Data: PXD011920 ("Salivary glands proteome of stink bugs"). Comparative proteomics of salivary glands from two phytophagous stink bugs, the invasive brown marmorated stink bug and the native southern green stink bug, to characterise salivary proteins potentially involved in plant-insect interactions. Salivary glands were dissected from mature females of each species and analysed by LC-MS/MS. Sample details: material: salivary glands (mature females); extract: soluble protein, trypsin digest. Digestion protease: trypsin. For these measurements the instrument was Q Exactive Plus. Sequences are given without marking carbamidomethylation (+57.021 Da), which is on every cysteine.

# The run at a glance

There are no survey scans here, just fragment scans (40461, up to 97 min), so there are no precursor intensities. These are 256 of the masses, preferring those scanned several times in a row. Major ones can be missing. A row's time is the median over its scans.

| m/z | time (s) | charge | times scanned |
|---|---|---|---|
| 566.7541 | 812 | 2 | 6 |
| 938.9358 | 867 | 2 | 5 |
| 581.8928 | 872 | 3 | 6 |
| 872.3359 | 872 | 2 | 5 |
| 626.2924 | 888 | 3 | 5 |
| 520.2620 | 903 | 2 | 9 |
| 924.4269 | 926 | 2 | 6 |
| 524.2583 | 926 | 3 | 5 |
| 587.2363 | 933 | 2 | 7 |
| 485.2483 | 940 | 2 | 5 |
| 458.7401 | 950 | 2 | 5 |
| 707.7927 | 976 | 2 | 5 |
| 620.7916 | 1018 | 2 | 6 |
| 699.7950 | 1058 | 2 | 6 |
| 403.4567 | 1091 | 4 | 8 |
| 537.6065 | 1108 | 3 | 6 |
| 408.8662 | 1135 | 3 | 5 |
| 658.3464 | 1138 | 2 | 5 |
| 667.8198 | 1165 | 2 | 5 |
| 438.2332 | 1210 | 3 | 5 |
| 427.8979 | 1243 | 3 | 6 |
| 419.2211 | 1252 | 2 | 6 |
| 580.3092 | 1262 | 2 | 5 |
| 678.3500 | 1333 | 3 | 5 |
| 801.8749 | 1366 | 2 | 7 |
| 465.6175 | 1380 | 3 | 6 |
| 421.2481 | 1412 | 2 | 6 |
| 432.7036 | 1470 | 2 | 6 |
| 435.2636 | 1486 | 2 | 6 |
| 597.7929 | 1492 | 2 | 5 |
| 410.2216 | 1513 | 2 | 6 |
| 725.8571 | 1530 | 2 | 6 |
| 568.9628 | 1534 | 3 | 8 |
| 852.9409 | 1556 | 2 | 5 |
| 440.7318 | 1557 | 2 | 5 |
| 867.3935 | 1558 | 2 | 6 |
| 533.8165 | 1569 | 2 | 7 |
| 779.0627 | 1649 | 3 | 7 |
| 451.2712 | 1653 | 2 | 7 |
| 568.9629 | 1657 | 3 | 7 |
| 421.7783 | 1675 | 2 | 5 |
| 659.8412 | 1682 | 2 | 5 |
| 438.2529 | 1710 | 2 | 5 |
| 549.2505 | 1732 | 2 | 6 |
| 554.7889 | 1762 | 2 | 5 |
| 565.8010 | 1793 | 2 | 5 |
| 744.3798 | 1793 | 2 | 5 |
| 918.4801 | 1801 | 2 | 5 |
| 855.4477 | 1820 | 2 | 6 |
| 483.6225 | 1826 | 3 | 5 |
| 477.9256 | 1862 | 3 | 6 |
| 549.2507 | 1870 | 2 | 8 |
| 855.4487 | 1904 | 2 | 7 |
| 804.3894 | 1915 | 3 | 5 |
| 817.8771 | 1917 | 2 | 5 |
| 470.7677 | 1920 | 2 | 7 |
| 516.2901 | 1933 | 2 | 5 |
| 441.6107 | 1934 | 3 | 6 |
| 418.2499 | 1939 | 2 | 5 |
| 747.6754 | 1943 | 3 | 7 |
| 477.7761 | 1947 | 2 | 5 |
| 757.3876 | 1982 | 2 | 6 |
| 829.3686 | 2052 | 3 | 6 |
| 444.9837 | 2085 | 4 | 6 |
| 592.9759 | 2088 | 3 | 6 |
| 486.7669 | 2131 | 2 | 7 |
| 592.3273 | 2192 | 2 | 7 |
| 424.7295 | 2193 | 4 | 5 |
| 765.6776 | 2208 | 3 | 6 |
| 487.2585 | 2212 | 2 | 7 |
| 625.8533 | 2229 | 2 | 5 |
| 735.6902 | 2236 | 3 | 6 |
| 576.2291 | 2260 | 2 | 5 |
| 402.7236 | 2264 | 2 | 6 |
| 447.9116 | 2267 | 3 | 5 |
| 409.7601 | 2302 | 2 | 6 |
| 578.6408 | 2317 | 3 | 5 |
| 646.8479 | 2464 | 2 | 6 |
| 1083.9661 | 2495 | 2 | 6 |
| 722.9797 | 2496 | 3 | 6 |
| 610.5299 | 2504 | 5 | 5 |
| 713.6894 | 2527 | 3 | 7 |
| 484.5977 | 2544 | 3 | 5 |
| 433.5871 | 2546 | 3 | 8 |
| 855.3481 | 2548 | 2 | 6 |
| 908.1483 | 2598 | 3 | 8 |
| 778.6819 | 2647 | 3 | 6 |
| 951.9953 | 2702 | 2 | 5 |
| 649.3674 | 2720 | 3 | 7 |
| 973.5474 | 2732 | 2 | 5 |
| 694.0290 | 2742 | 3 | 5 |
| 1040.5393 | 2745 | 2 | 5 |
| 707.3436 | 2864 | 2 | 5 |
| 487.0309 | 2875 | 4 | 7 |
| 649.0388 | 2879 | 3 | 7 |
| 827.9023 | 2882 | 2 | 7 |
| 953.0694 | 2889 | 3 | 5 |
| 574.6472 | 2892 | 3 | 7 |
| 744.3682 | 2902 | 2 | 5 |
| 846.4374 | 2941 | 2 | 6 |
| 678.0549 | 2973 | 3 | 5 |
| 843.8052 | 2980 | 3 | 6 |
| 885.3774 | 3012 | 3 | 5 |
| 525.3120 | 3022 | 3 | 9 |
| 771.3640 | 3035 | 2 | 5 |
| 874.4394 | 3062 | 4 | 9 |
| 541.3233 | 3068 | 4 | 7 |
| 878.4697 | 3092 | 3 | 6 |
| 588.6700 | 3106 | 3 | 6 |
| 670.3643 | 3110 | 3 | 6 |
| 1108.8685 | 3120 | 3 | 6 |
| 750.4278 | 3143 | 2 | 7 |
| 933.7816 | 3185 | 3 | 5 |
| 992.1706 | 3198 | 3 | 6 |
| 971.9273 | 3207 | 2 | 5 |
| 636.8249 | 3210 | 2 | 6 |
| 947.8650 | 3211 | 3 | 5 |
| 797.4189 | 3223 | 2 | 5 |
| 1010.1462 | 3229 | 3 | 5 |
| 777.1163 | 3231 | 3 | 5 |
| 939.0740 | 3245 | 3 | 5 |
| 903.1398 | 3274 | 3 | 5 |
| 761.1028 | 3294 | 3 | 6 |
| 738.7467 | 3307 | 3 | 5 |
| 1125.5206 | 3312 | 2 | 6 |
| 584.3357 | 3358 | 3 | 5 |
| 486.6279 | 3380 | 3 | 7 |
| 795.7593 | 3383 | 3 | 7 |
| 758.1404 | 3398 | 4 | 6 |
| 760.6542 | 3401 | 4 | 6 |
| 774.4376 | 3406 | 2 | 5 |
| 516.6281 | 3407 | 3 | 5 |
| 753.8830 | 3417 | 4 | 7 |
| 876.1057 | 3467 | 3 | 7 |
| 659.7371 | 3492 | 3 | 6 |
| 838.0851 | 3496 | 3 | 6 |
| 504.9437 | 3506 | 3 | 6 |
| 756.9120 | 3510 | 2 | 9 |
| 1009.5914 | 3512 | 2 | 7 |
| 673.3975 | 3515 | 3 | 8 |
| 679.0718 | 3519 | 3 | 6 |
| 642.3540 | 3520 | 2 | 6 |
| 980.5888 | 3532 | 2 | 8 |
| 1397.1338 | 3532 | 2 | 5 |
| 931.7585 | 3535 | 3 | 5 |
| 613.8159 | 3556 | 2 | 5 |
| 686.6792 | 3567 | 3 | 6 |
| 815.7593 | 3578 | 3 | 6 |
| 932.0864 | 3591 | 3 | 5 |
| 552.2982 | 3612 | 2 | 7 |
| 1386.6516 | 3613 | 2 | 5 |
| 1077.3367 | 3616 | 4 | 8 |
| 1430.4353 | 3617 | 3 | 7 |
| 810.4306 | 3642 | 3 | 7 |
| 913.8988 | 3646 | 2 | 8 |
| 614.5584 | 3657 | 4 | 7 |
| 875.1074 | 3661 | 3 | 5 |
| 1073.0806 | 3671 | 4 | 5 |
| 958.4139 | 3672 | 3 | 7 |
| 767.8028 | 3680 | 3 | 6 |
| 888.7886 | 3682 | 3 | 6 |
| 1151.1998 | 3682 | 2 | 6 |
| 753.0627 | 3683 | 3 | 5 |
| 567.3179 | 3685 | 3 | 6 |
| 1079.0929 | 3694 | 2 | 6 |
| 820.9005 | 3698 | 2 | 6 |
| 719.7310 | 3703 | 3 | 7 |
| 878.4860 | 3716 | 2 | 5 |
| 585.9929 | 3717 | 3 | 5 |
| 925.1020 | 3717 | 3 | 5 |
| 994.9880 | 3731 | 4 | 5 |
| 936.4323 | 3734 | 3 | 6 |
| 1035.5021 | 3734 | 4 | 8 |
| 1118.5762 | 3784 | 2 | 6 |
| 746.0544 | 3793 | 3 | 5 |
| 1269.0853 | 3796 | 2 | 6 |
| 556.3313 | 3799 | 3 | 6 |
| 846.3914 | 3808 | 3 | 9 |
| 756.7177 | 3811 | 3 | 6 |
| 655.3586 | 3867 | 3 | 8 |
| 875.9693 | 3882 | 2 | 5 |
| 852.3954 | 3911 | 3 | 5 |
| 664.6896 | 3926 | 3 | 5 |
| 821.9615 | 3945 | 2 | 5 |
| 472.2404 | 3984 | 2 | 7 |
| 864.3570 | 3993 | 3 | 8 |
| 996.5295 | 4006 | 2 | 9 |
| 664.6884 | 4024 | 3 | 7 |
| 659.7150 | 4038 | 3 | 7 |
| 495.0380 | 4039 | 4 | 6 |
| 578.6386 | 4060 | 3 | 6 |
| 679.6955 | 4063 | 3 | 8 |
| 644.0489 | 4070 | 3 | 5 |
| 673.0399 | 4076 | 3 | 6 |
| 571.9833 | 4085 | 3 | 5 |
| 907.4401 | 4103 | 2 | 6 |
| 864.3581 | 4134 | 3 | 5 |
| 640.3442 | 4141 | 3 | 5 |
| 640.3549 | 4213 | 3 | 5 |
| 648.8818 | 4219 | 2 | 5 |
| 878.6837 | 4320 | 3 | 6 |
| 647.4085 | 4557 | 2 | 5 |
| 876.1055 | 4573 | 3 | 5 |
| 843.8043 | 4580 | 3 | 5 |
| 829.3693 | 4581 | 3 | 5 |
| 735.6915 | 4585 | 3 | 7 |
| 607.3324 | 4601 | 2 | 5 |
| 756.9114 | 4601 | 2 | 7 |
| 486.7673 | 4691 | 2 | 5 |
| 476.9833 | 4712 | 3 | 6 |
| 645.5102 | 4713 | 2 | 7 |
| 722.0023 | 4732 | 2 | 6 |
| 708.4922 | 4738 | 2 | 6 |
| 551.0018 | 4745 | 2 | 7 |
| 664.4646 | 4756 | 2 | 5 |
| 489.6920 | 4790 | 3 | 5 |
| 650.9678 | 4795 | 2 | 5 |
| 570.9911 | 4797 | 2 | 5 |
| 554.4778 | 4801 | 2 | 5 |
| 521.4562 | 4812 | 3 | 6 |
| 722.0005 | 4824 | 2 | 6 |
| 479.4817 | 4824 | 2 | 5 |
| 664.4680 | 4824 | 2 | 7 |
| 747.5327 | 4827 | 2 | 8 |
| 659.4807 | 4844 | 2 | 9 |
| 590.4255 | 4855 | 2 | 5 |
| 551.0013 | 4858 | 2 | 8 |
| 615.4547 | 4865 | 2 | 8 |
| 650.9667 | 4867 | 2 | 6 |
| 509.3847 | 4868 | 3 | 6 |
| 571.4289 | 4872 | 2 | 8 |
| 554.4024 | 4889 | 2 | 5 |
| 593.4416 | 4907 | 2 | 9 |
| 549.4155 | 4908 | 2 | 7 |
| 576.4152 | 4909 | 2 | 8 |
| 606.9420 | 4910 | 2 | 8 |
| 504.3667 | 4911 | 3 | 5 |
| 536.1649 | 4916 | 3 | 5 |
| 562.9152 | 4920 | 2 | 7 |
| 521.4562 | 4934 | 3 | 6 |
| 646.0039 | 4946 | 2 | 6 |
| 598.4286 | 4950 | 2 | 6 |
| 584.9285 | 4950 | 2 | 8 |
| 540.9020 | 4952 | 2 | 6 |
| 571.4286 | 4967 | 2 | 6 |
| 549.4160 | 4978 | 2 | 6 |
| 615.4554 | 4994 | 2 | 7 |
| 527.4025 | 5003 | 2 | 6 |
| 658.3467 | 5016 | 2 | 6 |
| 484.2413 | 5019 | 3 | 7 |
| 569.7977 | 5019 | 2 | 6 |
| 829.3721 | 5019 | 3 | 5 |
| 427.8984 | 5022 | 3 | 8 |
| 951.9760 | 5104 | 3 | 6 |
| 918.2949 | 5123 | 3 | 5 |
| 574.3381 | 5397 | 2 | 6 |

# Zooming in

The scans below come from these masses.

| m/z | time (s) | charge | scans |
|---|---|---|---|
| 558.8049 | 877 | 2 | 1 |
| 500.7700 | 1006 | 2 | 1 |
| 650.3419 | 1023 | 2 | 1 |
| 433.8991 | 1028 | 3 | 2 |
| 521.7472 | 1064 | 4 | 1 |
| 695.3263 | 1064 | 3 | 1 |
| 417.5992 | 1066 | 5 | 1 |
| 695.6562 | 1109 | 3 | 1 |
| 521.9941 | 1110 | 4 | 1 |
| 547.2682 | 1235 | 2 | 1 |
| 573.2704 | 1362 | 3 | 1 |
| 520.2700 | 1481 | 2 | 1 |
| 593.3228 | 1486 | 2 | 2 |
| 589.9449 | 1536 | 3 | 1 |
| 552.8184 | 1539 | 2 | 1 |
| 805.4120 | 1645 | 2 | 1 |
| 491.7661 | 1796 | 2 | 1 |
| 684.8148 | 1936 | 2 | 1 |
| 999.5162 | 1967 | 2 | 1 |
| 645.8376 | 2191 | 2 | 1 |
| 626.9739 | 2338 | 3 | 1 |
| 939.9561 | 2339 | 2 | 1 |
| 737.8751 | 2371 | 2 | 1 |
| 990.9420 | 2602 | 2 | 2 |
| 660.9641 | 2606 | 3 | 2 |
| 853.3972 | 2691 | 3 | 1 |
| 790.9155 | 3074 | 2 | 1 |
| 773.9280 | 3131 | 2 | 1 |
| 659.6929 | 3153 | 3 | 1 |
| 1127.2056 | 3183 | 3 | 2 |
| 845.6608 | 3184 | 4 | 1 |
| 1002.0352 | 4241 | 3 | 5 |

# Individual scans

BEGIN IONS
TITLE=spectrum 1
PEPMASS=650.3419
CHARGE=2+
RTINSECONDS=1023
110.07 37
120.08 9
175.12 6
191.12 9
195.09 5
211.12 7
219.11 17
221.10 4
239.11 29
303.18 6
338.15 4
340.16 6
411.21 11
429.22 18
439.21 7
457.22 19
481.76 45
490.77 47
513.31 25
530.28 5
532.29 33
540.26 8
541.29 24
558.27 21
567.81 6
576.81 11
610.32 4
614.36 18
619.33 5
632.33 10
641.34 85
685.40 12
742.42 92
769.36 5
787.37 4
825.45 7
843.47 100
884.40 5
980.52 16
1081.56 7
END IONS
Annotation: {"175.12": "y1", "303.18": "y3", "513.31": "y5", "614.36": "y6", "685.40": "y7", "742.42": "y8", "843.47": "y9", "980.52": "y10", "490.77": "y10²⁺", "1081.56": "y11", "541.29": "y11²⁺", "576.81": "y12²⁺", "219.11": "b2", "457.22": "b4", "558.27": "b5", "787.37": "b8", "825.45": "y9-H2O", "481.76": "y10-H2O²⁺", "532.29": "y11-H2O²⁺", "567.81": "y12-H2O²⁺", "439.21": "b4-H2O", "540.26": "b5-H2O", "769.36": "b8-H2O", "191.12": "a2", "429.22": "a4", "530.28": "a5", "641.34": "precursor-H2O²⁺", "211.12": "internal-TH-CO", "221.10": "internal-TH-H2O", "239.11": "internal-TH", "340.16": "internal-THT", "110.07": "immonium H", "120.08": "immonium F"}
Peptide candidates: {"FATHTGATPIAGR": 0.99}

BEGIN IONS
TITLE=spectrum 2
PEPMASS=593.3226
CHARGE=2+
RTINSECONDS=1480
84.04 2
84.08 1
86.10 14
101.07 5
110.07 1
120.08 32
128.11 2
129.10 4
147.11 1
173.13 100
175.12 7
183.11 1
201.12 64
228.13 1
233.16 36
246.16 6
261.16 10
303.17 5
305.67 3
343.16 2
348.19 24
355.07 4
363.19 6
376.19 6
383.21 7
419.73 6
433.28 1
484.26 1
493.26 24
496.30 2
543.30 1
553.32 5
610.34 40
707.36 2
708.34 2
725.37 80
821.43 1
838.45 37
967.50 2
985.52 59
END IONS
Annotation: none
Peptide candidates: not identified

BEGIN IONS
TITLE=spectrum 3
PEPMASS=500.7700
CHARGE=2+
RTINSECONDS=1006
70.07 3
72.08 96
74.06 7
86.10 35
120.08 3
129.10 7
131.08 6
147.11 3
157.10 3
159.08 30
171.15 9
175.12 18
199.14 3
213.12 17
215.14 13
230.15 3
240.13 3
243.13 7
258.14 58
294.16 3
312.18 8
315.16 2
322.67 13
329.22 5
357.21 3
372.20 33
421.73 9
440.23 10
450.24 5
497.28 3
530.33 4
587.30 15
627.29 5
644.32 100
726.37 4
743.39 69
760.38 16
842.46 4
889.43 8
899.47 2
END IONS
Annotation: {"175.12": "y1", "312.18": "y2", "440.23": "y3", "587.30": "y4", "294.16": "y4²⁺", "644.32": "y5", "322.67": "y5²⁺", "743.39": "y6", "372.20": "y6²⁺", "842.46": "y7", "421.73": "y7²⁺", "450.24": "y8²⁺", "159.08": "b2", "258.14": "b3", "357.21": "b4", "627.29": "y5-NH3", "726.37": "y6-NH3", "240.13": "b3-H2O", "74.06": "a1", "131.08": "a2", "230.15": "a3", "329.22": "a4", "129.10": "internal-GV-CO", "157.10": "internal-GV", "171.15": "internal-VV-CO", "199.14": "internal-VV", "72.08": "immonium V", "120.08": "immonium F"}
Peptide candidates: {"TGVVGFQHR": 0.99}

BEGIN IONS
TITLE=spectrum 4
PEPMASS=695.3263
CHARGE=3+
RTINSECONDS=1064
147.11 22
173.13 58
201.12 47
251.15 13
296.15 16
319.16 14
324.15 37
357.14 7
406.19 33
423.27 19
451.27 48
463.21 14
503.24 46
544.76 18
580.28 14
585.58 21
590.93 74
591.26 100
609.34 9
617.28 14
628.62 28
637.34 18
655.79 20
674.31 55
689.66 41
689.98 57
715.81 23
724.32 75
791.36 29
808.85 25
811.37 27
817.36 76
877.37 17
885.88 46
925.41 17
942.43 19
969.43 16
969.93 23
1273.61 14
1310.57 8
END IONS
Annotation: {"147.11": "y1", "319.16": "y3", "406.19": "y4", "503.24": "y5", "617.28": "y6", "674.31": "y7", "811.37": "y8", "925.41": "y9", "463.21": "y9²⁺", "591.26": "y12²⁺", "1310.57": "y13", "655.79": "y13²⁺", "724.32": "y14²⁺", "817.36": "y15²⁺", "885.88": "y16²⁺", "590.93": "y16³⁺", "942.43": "y17²⁺", "628.62": "y17³⁺", "201.12": "b2", "451.27": "b4", "637.34": "b5", "544.76": "b9²⁺", "580.28": "b10²⁺", "1273.61": "b11", "791.36": "b14²⁺", "969.43": "b18²⁺", "715.81": "y14-NH3²⁺", "808.85": "y15-NH3²⁺", "877.37": "y16-NH3²⁺", "173.13": "a2", "423.27": "a4", "609.34": "a5", "689.66": "precursor-NH3³⁺", "251.15": "internal-IH", "296.15": "internal-HW-CO", "324.15": "internal-HW", "357.14": "internal-PSGD", "689.98": "precursor-NH3³⁺ isotope", "969.93": "b18²⁺ isotope"}
Peptide candidates: {"SLIHWHEGQANHGNPSGDK": 0.99}

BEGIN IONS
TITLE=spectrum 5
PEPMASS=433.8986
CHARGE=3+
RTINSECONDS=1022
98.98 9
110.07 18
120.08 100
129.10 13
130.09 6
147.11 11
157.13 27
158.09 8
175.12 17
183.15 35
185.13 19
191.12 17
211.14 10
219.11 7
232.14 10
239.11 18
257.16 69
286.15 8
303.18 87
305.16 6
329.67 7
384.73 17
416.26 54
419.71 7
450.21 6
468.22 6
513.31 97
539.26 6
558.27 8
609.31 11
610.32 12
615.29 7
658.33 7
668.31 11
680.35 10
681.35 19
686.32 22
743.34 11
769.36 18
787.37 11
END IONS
The same neutral mass as scan 1, at another charge and at about the same time. The peaks in common include that scan's b2, b5, b8, y1, y3 and y5.
Annotation: {"175.12": "y1", "232.14": "y2", "303.18": "y3", "416.26": "y4", "513.31": "y5", "257.16": "y5²⁺", "219.11": "b2", "558.27": "b5", "615.29": "b6", "686.32": "b7", "787.37": "b8", "158.09": "y1-NH3", "286.15": "y3-NH3", "668.31": "b7-H2O", "769.36": "b8-H2O", "191.12": "a2", "658.33": "a7", "157.13": "internal-IA-CO", "183.15": "internal-PI-CO", "185.13": "internal-IA", "211.14": "internal-PI", "239.11": "internal-TH", "110.07": "immonium H", "120.08": "immonium F"}
Peptide candidates: {"FATHTGATPIAGR": 0.99}

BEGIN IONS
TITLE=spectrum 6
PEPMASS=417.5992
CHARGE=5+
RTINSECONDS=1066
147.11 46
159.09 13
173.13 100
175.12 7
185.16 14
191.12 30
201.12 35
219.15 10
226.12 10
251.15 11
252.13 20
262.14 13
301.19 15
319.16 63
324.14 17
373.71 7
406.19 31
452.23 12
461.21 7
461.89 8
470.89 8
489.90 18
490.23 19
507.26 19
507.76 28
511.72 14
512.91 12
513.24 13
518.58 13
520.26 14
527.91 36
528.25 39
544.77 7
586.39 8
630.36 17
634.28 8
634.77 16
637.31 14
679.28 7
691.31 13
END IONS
The same neutral mass as scan 4, at another charge and at about the same time. Shared peaks include scan 4's b2, b9²⁺, y1, y3 and y4.
Annotation: {"147.11": "y1", "262.14": "y2", "319.16": "y3", "406.19": "y4", "252.13": "y5²⁺", "201.12": "b2", "544.77": "b9²⁺", "637.31": "b11²⁺", "470.89": "b12³⁺", "489.90": "b13³⁺", "527.91": "b14³⁺", "173.13": "a2", "251.15": "internal-IH", "324.14": "internal-HW", "461.21": "internal-HWH", "159.09": "immonium W", "490.23": "b13³⁺ isotope", "528.25": "b14³⁺ isotope"}
Peptide candidates: {"SLIHWHEGQANHGNPSGDK": 0.99}

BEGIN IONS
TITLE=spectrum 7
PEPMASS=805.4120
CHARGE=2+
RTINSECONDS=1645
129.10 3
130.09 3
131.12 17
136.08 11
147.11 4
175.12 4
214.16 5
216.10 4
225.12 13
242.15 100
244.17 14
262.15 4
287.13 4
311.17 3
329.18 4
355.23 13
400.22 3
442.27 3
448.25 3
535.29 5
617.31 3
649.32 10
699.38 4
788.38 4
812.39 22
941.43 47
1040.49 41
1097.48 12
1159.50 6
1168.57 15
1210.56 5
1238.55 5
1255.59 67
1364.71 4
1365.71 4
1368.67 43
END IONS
Annotation: {"175.12": "y1", "262.15": "y2", "448.25": "y4", "535.29": "y5", "649.32": "y6", "812.39": "y7", "941.43": "y8", "1040.49": "y9", "1168.57": "y10", "1255.59": "y11", "1368.67": "y12", "242.15": "b2", "355.23": "b3", "442.27": "b4", "1238.55": "y11-NH3", "225.12": "b2-NH3", "214.16": "a2", "216.10": "internal-SQ", "311.17": "internal-QIS-H2O", "329.18": "internal-QIS", "136.08": "immonium Y"}
Peptide candidates: {"LQISQVEYNSSVSR": 0.99}

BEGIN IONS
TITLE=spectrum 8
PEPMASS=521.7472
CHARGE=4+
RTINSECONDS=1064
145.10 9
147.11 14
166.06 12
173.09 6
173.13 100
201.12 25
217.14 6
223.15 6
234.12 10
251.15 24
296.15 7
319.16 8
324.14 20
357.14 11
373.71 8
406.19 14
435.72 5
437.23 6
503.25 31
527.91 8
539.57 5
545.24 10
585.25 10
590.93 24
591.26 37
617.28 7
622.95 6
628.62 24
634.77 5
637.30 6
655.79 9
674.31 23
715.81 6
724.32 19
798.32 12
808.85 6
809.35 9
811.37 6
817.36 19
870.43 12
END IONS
The same neutral mass as scan 6, in a different charge state and at about the same time. The peaks in common include scan 6's b2, b11²⁺, b14³⁺, y1, y3 and y4.
Annotation: {"147.11": "y1", "319.16": "y3", "406.19": "y4", "503.25": "y5", "617.28": "y6", "674.31": "y7", "811.37": "y8", "591.26": "y12²⁺", "655.79": "y13²⁺", "724.32": "y14²⁺", "817.36": "y15²⁺", "545.24": "y15³⁺", "590.93": "y16³⁺", "628.62": "y17³⁺", "201.12": "b2", "637.30": "b11²⁺", "527.91": "b14³⁺", "715.81": "y14-NH3²⁺", "808.85": "y15-NH3²⁺", "173.13": "a2", "223.15": "internal-IH-CO", "251.15": "internal-IH", "296.15": "internal-HW-CO", "324.14": "internal-HW", "357.14": "internal-PSGD", "437.23": "internal-IHW", "809.35": "y15-NH3²⁺ isotope"}
Peptide candidates: {"SLIHWHEGQANHGNPSGDK": 0.99}

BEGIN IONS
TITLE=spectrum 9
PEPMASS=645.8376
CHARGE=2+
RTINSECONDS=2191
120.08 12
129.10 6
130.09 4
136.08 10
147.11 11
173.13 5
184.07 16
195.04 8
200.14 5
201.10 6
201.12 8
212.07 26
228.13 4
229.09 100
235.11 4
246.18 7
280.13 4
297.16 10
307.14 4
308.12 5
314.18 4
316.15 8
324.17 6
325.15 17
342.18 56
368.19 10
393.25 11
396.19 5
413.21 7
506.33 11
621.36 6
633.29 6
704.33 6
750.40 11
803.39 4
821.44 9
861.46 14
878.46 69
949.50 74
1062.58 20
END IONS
Annotation: {"147.11": "y1", "246.18": "y2", "393.25": "y3", "506.33": "y4", "621.36": "y5", "750.40": "y6", "821.44": "y7", "878.46": "y8", "949.50": "y9", "1062.58": "y10", "229.09": "b2", "342.18": "b3", "413.21": "b4", "129.10": "y1-H2O", "130.09": "y1-NH3", "212.07": "b2-NH3", "324.17": "b3-H2O", "325.15": "b3-NH3", "396.19": "b4-NH3", "201.10": "a2", "314.18": "a3", "200.14": "internal-NL-CO", "228.13": "internal-NL", "120.08": "immonium F"}
Peptide candidates: {"NNLAGAEDLFVK": 0.99}

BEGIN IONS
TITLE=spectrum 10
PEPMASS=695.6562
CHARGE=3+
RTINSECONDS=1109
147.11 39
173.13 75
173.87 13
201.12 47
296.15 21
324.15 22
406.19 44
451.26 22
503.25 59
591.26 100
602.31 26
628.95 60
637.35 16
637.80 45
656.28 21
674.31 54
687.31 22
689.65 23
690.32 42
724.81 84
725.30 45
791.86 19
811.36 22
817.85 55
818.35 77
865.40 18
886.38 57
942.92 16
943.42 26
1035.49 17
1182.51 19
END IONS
Relative to scan 8, this peptide measures about 0.99 Da heavier. Shared peaks include that scan's b2, y1, y4, y5, y7 and y8. Moved by the same mass, divided by the ion's charge: scan 8's b11²⁺ to 637.80, y13²⁺ to 656.28, y14²⁺ to 724.81, y15²⁺ to 817.85, y16³⁺ to 591.26.
Annotation: {"147.11": "y1", "406.19": "y4", "503.25": "y5", "674.31": "y7", "811.36": "y8", "1182.51": "y12", "656.28": "y13²⁺", "724.81": "y14²⁺", "817.85": "y15²⁺", "886.38": "y16²⁺", "591.26": "y16³⁺", "942.92": "y17²⁺", "628.95": "y17³⁺", "201.12": "b2", "451.26": "b4", "637.35": "b5", "637.80": "b11²⁺", "791.86": "b14²⁺", "173.13": "a2", "689.65": "precursor-H2O³⁺", "296.15": "internal-HW-CO", "324.15": "internal-HW", "818.35": "y15²⁺ isotope", "943.42": "y17²⁺ isotope"}
Peptide candidates: {"SLIHWHEGQAN(deam)HGNPSGDK": 0.85, "SLIHWHEGQ(deam)ANHGNPSGDK": 0.15}

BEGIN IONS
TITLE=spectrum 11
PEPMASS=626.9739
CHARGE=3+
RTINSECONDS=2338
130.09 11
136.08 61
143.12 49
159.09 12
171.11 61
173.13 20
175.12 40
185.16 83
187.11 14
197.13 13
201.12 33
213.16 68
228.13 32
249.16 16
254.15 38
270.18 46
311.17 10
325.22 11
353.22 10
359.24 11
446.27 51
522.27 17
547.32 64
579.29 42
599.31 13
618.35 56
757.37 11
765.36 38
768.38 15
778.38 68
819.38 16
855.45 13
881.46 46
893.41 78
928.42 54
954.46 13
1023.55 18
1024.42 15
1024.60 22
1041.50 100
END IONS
Annotation: {"175.12": "y1", "359.24": "y3", "446.27": "y4", "547.32": "y5", "618.35": "y6", "778.38": "y7", "893.41": "y8", "171.11": "b2", "270.18": "b3", "855.45": "b10", "143.12": "a2"}
Peptide candidates: {"VAVLGAGDTAMDCATSALR": 0.99}

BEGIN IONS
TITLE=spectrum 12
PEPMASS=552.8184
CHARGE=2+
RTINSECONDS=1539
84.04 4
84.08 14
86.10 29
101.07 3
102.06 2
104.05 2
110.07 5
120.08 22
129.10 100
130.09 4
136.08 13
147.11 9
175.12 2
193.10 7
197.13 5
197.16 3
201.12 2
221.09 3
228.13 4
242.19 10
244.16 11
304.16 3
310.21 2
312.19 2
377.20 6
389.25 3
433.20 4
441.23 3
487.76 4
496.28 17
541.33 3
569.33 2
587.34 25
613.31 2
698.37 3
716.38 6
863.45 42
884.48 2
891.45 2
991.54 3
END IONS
Annotation: {"147.11": "y1", "377.20": "y3", "587.34": "y5", "716.38": "y6", "863.45": "y7", "991.54": "y8", "496.28": "y8²⁺", "242.19": "b2", "389.25": "b3", "129.10": "y1-H2O", "130.09": "y1-NH3", "569.33": "y5-H2O", "698.37": "y6-H2O", "487.76": "y8-NH3²⁺", "312.19": "internal-PLT", "441.23": "internal-EPLT", "84.04": "immonium E-H2O", "84.08": "immonium K-NH3", "86.10": "immonium L/I", "102.06": "immonium E", "120.08": "immonium F"}
Peptide candidates: {"IKFEPLTEK": 0.99}

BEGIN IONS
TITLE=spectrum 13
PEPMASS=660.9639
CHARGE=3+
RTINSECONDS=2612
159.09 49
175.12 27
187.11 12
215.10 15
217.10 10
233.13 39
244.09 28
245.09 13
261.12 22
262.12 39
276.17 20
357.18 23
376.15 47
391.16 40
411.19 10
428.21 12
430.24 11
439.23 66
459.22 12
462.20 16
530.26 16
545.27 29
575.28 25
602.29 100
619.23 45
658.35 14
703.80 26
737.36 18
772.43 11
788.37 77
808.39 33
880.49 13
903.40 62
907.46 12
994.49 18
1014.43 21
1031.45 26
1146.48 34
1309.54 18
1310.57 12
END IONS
Annotation: {"175.12": "y1", "276.17": "y2", "439.23": "y3", "602.29": "y4", "788.37": "y5", "903.40": "y6", "1031.45": "y7", "1146.48": "y8", "1309.54": "y9", "703.80": "y10²⁺", "262.12": "b2", "391.16": "b3", "575.28": "b5", "1014.43": "y7-NH3", "245.09": "b2-NH3", "233.13": "internal-PY-CO", "244.09": "internal-NE", "261.12": "internal-PY", "357.18": "internal-NEL", "376.15": "internal-PYD", "428.21": "internal-NELA", "619.23": "internal-PYDQD", "159.09": "immonium W"}
Peptide candidates: {"FNELAPYDQDWYYTR": 0.99}

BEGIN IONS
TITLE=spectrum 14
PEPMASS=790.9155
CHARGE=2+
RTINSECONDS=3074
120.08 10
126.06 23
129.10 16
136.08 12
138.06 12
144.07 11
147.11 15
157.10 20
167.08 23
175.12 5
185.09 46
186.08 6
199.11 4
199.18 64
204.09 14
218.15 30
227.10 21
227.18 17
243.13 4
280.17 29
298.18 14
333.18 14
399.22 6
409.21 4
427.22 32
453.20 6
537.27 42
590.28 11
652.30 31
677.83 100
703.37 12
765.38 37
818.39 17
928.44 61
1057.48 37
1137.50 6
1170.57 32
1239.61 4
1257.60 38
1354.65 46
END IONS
Annotation: {"147.11": "y1", "218.15": "y2", "333.18": "y3", "537.27": "y5", "652.30": "y6", "765.38": "y7", "928.44": "y8", "1057.48": "y9", "1170.57": "y10", "1257.60": "y11", "1354.65": "y12", "677.83": "y12²⁺", "227.18": "b2", "129.10": "y1-H2O", "199.18": "a2", "157.10": "internal-PS-CO", "167.08": "internal-PS-H2O", "185.09": "internal-PS", "243.13": "internal-LE", "280.17": "internal-LPS-H2O", "298.18": "internal-LPS", "427.22": "internal-PSLE", "590.28": "internal-PSLEY", "703.37": "internal-PSLEYL", "120.08": "immonium F", "136.08": "immonium Y"}
Peptide candidates: {"LLPSLEYLDGFDAK": 0.99}

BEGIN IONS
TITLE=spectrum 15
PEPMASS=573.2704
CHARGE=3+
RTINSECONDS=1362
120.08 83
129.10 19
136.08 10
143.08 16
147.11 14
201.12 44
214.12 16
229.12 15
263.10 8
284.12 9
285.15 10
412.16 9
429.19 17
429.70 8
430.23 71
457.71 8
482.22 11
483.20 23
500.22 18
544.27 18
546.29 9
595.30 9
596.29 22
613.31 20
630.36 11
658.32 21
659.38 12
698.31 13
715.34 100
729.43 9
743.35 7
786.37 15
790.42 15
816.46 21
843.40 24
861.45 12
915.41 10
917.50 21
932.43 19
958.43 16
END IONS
Annotation: {"147.11": "y1", "430.23": "y4", "544.27": "y5", "658.32": "y6", "715.34": "y7", "786.37": "y8", "843.40": "y9", "958.43": "y10", "429.19": "b3", "500.22": "b4", "613.31": "b5", "932.43": "b8", "129.10": "y1-H2O", "698.31": "y7-NH3", "412.16": "b3-NH3", "482.22": "b4-H2O", "483.20": "b4-NH3", "595.30": "b5-H2O", "596.29": "b5-NH3", "743.35": "b6-NH3", "915.41": "b8-NH3", "457.71": "b8-H2O²⁺", "263.10": "internal-FD", "284.12": "internal-PGE", "120.08": "immonium F", "136.08": "immonium Y"}
Peptide candidates: {"QYHALFDGAGNNPGEK": 0.99}
Apparently also in the isolation window: DLTSVQNLQK (2+, m/z 573.31): b2 229.12, y5 630.36, y6 729.43, y7 816.46, y8 917.50

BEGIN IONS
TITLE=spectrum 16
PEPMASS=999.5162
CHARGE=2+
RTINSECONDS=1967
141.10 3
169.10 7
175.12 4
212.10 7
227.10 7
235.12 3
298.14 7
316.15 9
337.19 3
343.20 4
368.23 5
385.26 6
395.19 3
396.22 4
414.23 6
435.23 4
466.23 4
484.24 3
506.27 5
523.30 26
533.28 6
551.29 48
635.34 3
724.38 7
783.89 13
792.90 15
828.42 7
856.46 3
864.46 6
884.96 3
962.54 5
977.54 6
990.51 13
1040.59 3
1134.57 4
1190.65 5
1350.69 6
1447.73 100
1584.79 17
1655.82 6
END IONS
Annotation: none
Peptide candidates: unidentified

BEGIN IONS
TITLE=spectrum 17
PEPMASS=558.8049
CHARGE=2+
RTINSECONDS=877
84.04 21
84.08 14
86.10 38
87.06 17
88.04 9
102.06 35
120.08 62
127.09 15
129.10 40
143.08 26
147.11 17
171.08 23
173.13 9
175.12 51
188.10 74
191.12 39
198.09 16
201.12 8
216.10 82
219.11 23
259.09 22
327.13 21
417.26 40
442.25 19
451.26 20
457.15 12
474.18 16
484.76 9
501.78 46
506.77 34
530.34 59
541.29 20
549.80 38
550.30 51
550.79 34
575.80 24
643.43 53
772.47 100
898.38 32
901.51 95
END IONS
Annotation: {"147.11": "y1", "530.34": "y4", "643.43": "y5", "772.47": "y6", "901.51": "y7", "451.26": "y7²⁺", "501.78": "y8²⁺", "216.10": "b2", "474.18": "b4", "129.10": "y1-H2O", "442.25": "y7-H2O²⁺", "198.09": "b2-H2O", "327.13": "b3-H2O", "457.15": "b4-NH3", "87.06": "a1", "188.10": "a2", "549.80": "precursor-H2O²⁺", "550.30": "precursor-NH3²⁺", "259.09": "internal-EE", "84.04": "immonium E-H2O", "84.08": "immonium K-NH3", "86.10": "immonium L/I", "102.06": "immonium E"}
Peptide candidates: {"NTEEIRNIK": 0.95}

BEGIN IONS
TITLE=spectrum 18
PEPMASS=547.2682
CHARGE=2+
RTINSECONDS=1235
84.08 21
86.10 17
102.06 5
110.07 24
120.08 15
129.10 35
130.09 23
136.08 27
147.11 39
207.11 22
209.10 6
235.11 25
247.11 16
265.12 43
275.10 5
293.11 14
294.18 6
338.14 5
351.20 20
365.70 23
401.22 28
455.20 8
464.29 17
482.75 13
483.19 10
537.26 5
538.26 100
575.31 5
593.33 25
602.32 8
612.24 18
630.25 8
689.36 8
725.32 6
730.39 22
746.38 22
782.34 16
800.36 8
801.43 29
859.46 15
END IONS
Annotation: {"147.11": "y1", "294.18": "y2", "351.20": "y3", "464.29": "y4", "593.33": "y5", "730.39": "y6", "365.70": "y6²⁺", "801.43": "y7", "401.22": "y7²⁺", "482.75": "y8²⁺", "293.11": "b2", "630.25": "b5", "800.36": "b7", "129.10": "y1-H2O", "130.09": "y1-NH3", "575.31": "y5-H2O", "275.10": "b2-H2O", "612.24": "b5-H2O", "725.32": "b6-H2O", "782.34": "b7-H2O", "102.06": "a1", "265.12": "a2", "538.26": "precursor-H2O²⁺", "207.11": "internal-YA-CO", "209.10": "internal-AH", "235.11": "internal-YA", "338.14": "internal-AHE", "84.08": "immonium K-NH3", "86.10": "immonium L/I", "110.07": "immonium H", "120.08": "immonium F", "136.08": "immonium Y"}
Peptide candidates: {"EYAHEIGFK": 0.99}

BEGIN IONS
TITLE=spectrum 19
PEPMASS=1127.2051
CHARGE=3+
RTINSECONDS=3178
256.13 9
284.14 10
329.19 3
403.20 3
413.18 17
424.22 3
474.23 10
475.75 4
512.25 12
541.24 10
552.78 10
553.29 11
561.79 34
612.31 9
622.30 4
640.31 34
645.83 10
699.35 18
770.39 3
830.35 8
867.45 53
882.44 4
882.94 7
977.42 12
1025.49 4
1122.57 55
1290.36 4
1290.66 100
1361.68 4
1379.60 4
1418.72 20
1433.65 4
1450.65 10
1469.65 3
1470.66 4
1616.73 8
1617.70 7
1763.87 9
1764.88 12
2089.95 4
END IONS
Annotation: {"329.19": "y3", "699.35": "y6", "770.39": "y7", "867.45": "y8", "1122.57": "y11", "561.79": "y11²⁺", "1290.66": "y13", "645.83": "y13²⁺", "1361.68": "y14", "1418.72": "y15", "1763.87": "y18", "882.44": "y18²⁺", "541.24": "b5", "640.31": "b6", "1469.65": "b14", "1616.73": "b15", "2089.95": "b20", "475.75": "y9-H2O²⁺", "552.78": "y11-H2O²⁺", "622.30": "b6-H2O", "612.31": "a6", "256.13": "internal-PGT", "284.14": "internal-PW", "403.20": "internal-PTFG", "413.18": "internal-PWE", "424.22": "internal-PAPGT", "474.23": "internal-PTFGA", "512.25": "internal-PWEV", "553.29": "y11-H2O²⁺ isotope", "882.94": "y18²⁺ isotope", "1470.66": "b14 isotope", "1764.88": "y18 isotope"}
Peptide candidates: {"GAPWEVPDTASTQEFPTFGAPAPGTPAPSWGPR": 0.90}

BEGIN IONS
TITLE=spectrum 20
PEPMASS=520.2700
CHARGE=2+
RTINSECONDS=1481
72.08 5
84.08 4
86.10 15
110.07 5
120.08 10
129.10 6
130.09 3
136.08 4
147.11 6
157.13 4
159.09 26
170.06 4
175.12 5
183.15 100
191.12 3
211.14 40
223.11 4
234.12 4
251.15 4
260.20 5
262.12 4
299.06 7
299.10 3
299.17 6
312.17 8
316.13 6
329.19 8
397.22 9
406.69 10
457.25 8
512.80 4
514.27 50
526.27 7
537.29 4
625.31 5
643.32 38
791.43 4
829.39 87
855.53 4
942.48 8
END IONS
Annotation: {"175.12": "y1", "329.19": "y3", "457.25": "y5", "514.27": "y6", "643.32": "y7", "829.39": "y8", "942.48": "y9", "211.14": "b2", "397.22": "b3", "526.27": "b4", "312.17": "y3-NH3", "625.31": "y7-H2O", "406.69": "y8-NH3²⁺", "183.15": "a2", "316.13": "internal-WE", "86.10": "immonium L/I", "159.09": "immonium W"}
Peptide candidates: {"PIWEGGAPGR": 0.99}

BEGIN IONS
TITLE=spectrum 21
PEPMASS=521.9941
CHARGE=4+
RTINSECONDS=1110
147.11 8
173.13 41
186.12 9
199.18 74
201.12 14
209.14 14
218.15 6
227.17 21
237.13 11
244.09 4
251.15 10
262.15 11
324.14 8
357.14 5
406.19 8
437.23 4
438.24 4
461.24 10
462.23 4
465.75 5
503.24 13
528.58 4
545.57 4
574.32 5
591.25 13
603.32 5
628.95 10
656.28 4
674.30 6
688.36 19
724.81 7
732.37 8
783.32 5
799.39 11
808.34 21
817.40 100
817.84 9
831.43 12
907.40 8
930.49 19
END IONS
Same neutral mass as scan 10, at another charge and at about the same time. Shared peaks include that scan's y4, y5, y7, y13²⁺, y14²⁺, y15²⁺, y16³⁺ and y17³⁺.
Annotation: {"147.11": "y1", "406.19": "y4", "503.24": "y5", "674.30": "y7", "656.28": "y13²⁺", "724.81": "y14²⁺", "817.84": "y15²⁺", "545.57": "y15³⁺", "591.25": "y16³⁺", "628.95": "y17³⁺", "201.12": "b2", "173.13": "a2", "357.14": "internal-PSGD", "437.23": "internal-IHW"}
Peptide candidates: {"SLIHWHEGQAN(deam)HGNPSGDK": 0.75, "SLIHWHEGQ(deam)ANHGNPSGDK": 0.10, "SLIHWHEGQANHGN(deam)PSGDK": 0.05}

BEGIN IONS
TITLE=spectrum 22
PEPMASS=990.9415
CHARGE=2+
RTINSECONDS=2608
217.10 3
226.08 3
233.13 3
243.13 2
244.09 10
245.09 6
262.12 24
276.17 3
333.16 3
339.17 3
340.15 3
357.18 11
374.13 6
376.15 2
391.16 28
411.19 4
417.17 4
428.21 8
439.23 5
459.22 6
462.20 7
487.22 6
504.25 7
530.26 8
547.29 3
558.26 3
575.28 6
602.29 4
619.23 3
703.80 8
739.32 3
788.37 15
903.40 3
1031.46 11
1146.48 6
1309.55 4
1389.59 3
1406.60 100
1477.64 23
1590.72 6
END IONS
The same neutral mass as scan 13, at another charge and at about the same time. Recurring here: scan 13's y3, y4, y5, y6, y7, y8, y9 and y10²⁺.
Annotation: {"276.17": "y2", "439.23": "y3", "602.29": "y4", "788.37": "y5", "903.40": "y6", "1031.46": "y7", "1146.48": "y8", "1309.55": "y9", "1406.60": "y10", "703.80": "y10²⁺", "1477.64": "y11", "739.32": "y11²⁺", "1590.72": "y12", "262.12": "b2", "391.16": "b3", "504.25": "b4", "575.28": "b5", "245.09": "b2-NH3", "374.13": "b3-NH3", "487.22": "b4-NH3", "558.26": "b5-NH3", "547.29": "a5", "226.08": "internal-NE-H2O", "243.13": "internal-EL", "244.09": "internal-NE", "339.17": "internal-NEL-H2O", "357.18": "internal-NEL", "376.15": "internal-PYD", "428.21": "internal-NELA", "619.23": "internal-PYDQD"}
Peptide candidates: {"FNELAPYDQDWYYTR": 0.99}

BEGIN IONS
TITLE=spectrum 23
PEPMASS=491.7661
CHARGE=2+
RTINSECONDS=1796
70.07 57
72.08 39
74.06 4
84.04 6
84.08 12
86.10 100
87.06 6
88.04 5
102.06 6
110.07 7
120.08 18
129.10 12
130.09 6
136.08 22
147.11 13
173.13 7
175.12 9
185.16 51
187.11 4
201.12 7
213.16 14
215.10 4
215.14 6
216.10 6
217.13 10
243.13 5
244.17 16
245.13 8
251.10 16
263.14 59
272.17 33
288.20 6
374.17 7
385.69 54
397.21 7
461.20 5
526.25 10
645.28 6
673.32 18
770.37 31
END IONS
Annotation: {"147.11": "y1", "397.21": "y3", "526.25": "y4", "673.32": "y5", "770.37": "y6", "385.69": "y6²⁺", "213.16": "b2", "129.10": "y1-H2O", "130.09": "y1-NH3", "185.16": "a2", "217.13": "internal-PF-CO", "245.13": "internal-PF", "251.10": "internal-SY", "374.17": "internal-PFE", "461.20": "internal-PFES", "70.07": "immonium P", "72.08": "immonium V", "84.04": "immonium E-H2O", "84.08": "immonium K-NH3", "86.10": "immonium L/I", "102.06": "immonium E", "120.08": "immonium F", "136.08": "immonium Y"}
Peptide candidates: {"LVPFESYK": 0.98}

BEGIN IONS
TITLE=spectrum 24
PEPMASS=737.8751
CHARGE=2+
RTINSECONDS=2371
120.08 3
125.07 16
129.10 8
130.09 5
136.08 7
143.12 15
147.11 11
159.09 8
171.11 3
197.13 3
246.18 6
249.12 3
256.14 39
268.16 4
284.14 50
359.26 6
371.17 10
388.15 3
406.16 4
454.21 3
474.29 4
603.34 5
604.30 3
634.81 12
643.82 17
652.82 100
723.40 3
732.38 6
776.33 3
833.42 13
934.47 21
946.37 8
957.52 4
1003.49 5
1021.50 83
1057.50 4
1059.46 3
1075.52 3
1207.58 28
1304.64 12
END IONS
Annotation: {"147.11": "y1", "246.18": "y2", "359.26": "y3", "474.29": "y4", "603.34": "y5", "732.38": "y6", "833.42": "y7", "934.47": "y8", "1021.50": "y9", "1207.58": "y10", "604.30": "y10²⁺", "1304.64": "y11", "652.82": "y11²⁺", "171.11": "b2", "268.16": "b3", "129.10": "y1-H2O", "130.09": "y1-NH3", "1003.49": "y9-H2O", "643.82": "y11-H2O²⁺", "143.12": "a2", "256.14": "internal-PW-CO", "284.14": "internal-PW", "371.17": "internal-PWS", "159.09": "immonium W"}
Peptide candidates: {"GLPWSTTEEDIVK": 0.99}

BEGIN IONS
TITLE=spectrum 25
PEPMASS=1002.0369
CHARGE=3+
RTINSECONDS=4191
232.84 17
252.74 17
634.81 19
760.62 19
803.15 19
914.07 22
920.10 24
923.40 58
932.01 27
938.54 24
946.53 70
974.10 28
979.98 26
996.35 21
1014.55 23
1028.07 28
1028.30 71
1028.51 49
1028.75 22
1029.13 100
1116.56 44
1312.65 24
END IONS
Annotation: none
Peptide candidates: no confident match

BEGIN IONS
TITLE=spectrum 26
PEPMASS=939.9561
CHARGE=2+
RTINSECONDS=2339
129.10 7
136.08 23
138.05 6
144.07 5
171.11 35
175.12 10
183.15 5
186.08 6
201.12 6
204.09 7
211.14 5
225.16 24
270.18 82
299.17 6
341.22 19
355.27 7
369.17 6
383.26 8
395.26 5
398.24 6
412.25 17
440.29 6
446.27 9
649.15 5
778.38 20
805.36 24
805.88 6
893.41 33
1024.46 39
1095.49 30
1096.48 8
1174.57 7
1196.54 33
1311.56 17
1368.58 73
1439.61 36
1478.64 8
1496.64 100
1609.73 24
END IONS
Same neutral mass as scan 11, at another charge and at about the same time. Recurring here: scan 11's b2, b3, y1, y4, y7 and y8.
Annotation: {"175.12": "y1", "446.27": "y4", "778.38": "y7", "893.41": "y8", "1024.46": "y9", "1095.49": "y10", "1196.54": "y11", "1311.56": "y12", "1368.58": "y13", "1439.61": "y14", "1496.64": "y15", "1609.73": "y16", "805.36": "y16²⁺", "171.11": "b2", "270.18": "b3", "383.26": "b4", "440.29": "b5", "1478.64": "y15-H2O", "355.27": "a4", "299.17": "internal-LGAG", "341.22": "internal-AVLG"}
Peptide candidates: {"VAVLGAGDTAMDCATSALR": 0.99}

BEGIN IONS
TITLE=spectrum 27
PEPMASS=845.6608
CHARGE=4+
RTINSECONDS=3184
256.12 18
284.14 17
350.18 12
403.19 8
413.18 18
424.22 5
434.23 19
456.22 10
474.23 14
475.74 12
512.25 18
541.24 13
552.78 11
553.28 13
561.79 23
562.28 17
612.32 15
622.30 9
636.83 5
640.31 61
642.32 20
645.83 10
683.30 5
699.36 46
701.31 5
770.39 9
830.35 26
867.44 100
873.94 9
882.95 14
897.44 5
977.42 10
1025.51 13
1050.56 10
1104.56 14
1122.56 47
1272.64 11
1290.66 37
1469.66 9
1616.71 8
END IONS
Same neutral mass as scan 19, in a different charge state and at about the same time. Recurring here: scan 19's b15, y6, y7, y8, y11, y11²⁺, y13 and y13²⁺.
Annotation: {"699.36": "y6", "350.18": "y6²⁺", "770.39": "y7", "867.44": "y8", "434.23": "y8²⁺", "1025.51": "y10", "1122.56": "y11", "561.79": "y11²⁺", "1290.66": "y13", "645.83": "y13²⁺", "541.24": "b5", "640.31": "b6", "1469.66": "b14", "1616.71": "b15", "475.74": "y9-H2O²⁺", "1104.56": "y11-H2O", "552.78": "y11-H2O²⁺", "1272.64": "y13-H2O", "636.83": "y13-H2O²⁺", "873.94": "y18-NH3²⁺", "622.30": "b6-H2O", "612.32": "a6", "284.14": "internal-PW", "403.19": "internal-PTFG", "413.18": "internal-PWE", "424.22": "internal-PAPGT", "474.23": "internal-PTFGA", "512.25": "internal-PWEV", "553.28": "y11-H2O²⁺ isotope"}
Peptide candidates: {"GAPWEVPDTASTQEFPTFGAPAPGTPAPSWGPR": 0.90}

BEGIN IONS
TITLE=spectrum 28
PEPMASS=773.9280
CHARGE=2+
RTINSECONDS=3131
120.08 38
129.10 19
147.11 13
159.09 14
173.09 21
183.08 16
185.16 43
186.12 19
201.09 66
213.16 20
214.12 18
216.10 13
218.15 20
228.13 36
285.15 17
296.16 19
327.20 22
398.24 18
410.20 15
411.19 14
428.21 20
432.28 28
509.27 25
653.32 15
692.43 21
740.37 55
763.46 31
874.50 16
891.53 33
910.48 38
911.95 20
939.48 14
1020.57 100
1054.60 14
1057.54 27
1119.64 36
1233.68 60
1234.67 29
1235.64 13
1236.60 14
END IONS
Annotation: {"147.11": "y1", "218.15": "y2", "432.28": "y4", "692.43": "y6", "763.46": "y7", "891.53": "y8", "1020.57": "y9", "1119.64": "y10", "1233.68": "y11", "201.09": "b2", "428.21": "b4", "129.10": "y1-H2O", "874.50": "y8-NH3", "183.08": "b2-H2O", "296.16": "b3-H2O", "410.20": "b4-H2O", "411.19": "b4-NH3", "509.27": "b5-H2O", "173.09": "a2", "186.12": "internal-NV-CO", "214.12": "internal-NV", "228.13": "internal-IN", "327.20": "internal-INV", "398.24": "internal-AINV", "120.08": "immonium F"}
Peptide candidates: {"EAINVEQAFLTIAK": 0.99}

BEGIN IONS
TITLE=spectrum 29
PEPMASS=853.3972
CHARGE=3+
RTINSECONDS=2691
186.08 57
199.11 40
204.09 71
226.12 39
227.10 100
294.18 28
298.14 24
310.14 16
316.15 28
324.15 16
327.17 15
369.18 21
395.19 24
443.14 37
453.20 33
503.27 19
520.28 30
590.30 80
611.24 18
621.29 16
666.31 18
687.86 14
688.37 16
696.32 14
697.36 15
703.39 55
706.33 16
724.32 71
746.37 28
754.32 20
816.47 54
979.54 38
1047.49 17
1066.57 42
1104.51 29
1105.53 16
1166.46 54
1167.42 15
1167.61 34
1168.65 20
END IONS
Annotation: {"503.27": "y4", "590.30": "y5", "703.39": "y6", "816.47": "y7", "979.54": "y8", "1066.57": "y9", "1167.61": "y10", "611.24": "b6", "724.32": "b7", "1166.46": "b11", "687.86": "y12-H2O²⁺", "204.09": "b4-H2O²⁺", "226.12": "internal-PQ", "327.17": "internal-PQT", "443.14": "internal-PDDD", "688.37": "y12-H2O²⁺ isotope"}
Peptide candidates: {"THGEGELPDDDPQTSYLISAWAR": 0.90}

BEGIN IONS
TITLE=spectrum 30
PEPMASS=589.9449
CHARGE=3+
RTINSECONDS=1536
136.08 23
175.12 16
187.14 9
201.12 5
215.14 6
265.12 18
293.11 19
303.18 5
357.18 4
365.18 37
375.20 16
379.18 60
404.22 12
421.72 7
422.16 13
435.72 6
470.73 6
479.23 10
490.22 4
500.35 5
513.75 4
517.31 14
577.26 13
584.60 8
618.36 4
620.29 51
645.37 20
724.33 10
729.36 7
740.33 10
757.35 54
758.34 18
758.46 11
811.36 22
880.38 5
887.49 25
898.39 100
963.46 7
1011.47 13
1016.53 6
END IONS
Annotation: {"175.12": "y1", "375.20": "y3", "490.22": "y4", "577.26": "y5", "724.33": "y6", "811.36": "y7", "898.39": "y8", "1011.47": "y9", "620.29": "b4", "757.35": "b5", "379.18": "b5²⁺", "435.72": "b6²⁺", "479.23": "b7²⁺", "880.38": "y8-H2O", "740.33": "b5-NH3", "470.73": "b7-NH3²⁺", "513.75": "b8-H2O²⁺", "729.36": "a5", "201.12": "internal-IS", "136.08": "immonium Y"}
Peptide candidates: {"RWYNHISSFSDAER": 0.99}
Apparently also in the isolation window: YEELQITAGR (2+, m/z 590.30): b2 293.11, y3 303.18, y4 404.22, b3 422.16, y5 517.31, y6 645.37, y8 887.49

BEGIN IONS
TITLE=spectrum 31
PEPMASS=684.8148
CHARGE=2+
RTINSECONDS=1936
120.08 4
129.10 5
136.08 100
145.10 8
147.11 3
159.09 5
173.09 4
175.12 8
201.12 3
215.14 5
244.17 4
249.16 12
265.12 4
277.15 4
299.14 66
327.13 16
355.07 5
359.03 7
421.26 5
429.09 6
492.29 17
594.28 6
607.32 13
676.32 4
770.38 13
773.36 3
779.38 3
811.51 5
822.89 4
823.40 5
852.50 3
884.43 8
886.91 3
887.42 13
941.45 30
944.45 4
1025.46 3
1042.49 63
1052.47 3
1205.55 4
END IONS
Annotation: {"175.12": "y1", "421.26": "y3", "492.29": "y4", "607.32": "y5", "770.38": "y6", "884.43": "y7", "941.45": "y8", "1042.49": "y9", "1205.55": "y10", "327.13": "b2", "1025.46": "y9-NH3", "594.28": "y10-H2O²⁺", "299.14": "a2", "265.12": "internal-YT", "120.08": "immonium F", "136.08": "immonium Y"}
Peptide candidates: {"YYTGNYDAFVR": 0.99}

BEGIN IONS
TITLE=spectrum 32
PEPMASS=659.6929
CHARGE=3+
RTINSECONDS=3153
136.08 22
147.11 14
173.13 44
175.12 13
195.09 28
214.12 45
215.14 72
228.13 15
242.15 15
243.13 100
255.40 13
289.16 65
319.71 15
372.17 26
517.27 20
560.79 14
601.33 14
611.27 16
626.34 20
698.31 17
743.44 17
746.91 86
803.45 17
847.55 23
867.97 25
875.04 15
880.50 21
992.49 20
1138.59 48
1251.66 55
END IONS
Annotation: {"175.12": "y1", "289.16": "y2", "517.27": "y4", "743.44": "y6", "880.50": "y7", "1138.59": "y9", "1251.66": "y10", "626.34": "y10²⁺", "746.91": "y13²⁺", "803.45": "y14²⁺", "867.97": "y15²⁺", "243.13": "b2", "372.17": "b3", "560.79": "y9-H2O²⁺", "215.14": "a2", "242.15": "internal-LGA"}
Peptide candidates: {"IEELGALLEEHLILDNR": 0.50, "IEELGAILEEHLILDNR": 0.50}

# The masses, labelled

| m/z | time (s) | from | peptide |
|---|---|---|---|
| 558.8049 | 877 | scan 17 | NTEEIRNIK |
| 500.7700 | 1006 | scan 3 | TGVVGFQHR |
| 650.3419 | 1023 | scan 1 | FATHTGATPIAGR |
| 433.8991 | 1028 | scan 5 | FATHTGATPIAGR |
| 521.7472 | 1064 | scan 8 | SLIHWHEGQANHGNPSGDK |
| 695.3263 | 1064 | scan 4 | SLIHWHEGQANHGNPSGDK |
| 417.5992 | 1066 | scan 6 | SLIHWHEGQANHGNPSGDK |
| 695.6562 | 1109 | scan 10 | SLIHWHEGQAN(deam)HGNPSGDK (site uncertain) |
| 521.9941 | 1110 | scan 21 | SLIHWHEGQAN(deam)HGNPSGDK (site uncertain) |
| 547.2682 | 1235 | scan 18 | EYAHEIGFK |
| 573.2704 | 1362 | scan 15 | QYHALFDGAGNNPGEK |
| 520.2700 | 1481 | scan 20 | PIWEGGAPGR |
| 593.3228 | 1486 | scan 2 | unknown |
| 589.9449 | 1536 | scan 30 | RWYNHISSFSDAER |
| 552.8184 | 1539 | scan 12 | IKFEPLTEK |
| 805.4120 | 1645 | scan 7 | LQISQVEYNSSVSR |
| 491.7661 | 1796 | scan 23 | LVPFESYK |
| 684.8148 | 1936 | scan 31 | YYTGNYDAFVR |
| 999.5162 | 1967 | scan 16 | unknown |
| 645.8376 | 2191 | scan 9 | NNLAGAEDLFVK |
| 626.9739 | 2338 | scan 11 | VAVLGAGDTAMDCATSALR |
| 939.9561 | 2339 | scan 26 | VAVLGAGDTAMDCATSALR |
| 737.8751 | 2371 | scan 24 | GLPWSTTEEDIVK |
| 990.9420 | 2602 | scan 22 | FNELAPYDQDWYYTR |
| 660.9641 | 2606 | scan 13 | FNELAPYDQDWYYTR |
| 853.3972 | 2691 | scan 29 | THGEGELPDDDPQTSYLISAWAR |
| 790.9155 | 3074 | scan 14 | LLPSLEYLDGFDAK |
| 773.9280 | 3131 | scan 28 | EAINVEQAFLTIAK |
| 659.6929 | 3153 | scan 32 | IEELGALLEEHLILDNR (I or L uncertain) |
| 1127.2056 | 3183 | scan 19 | GAPWEVPDTASTQEFPTFGAPAPGTPAPSWGPR |
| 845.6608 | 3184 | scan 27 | GAPWEVPDTASTQEFPTFGAPAPGTPAPSWGPR |
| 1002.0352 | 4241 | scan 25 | unknown |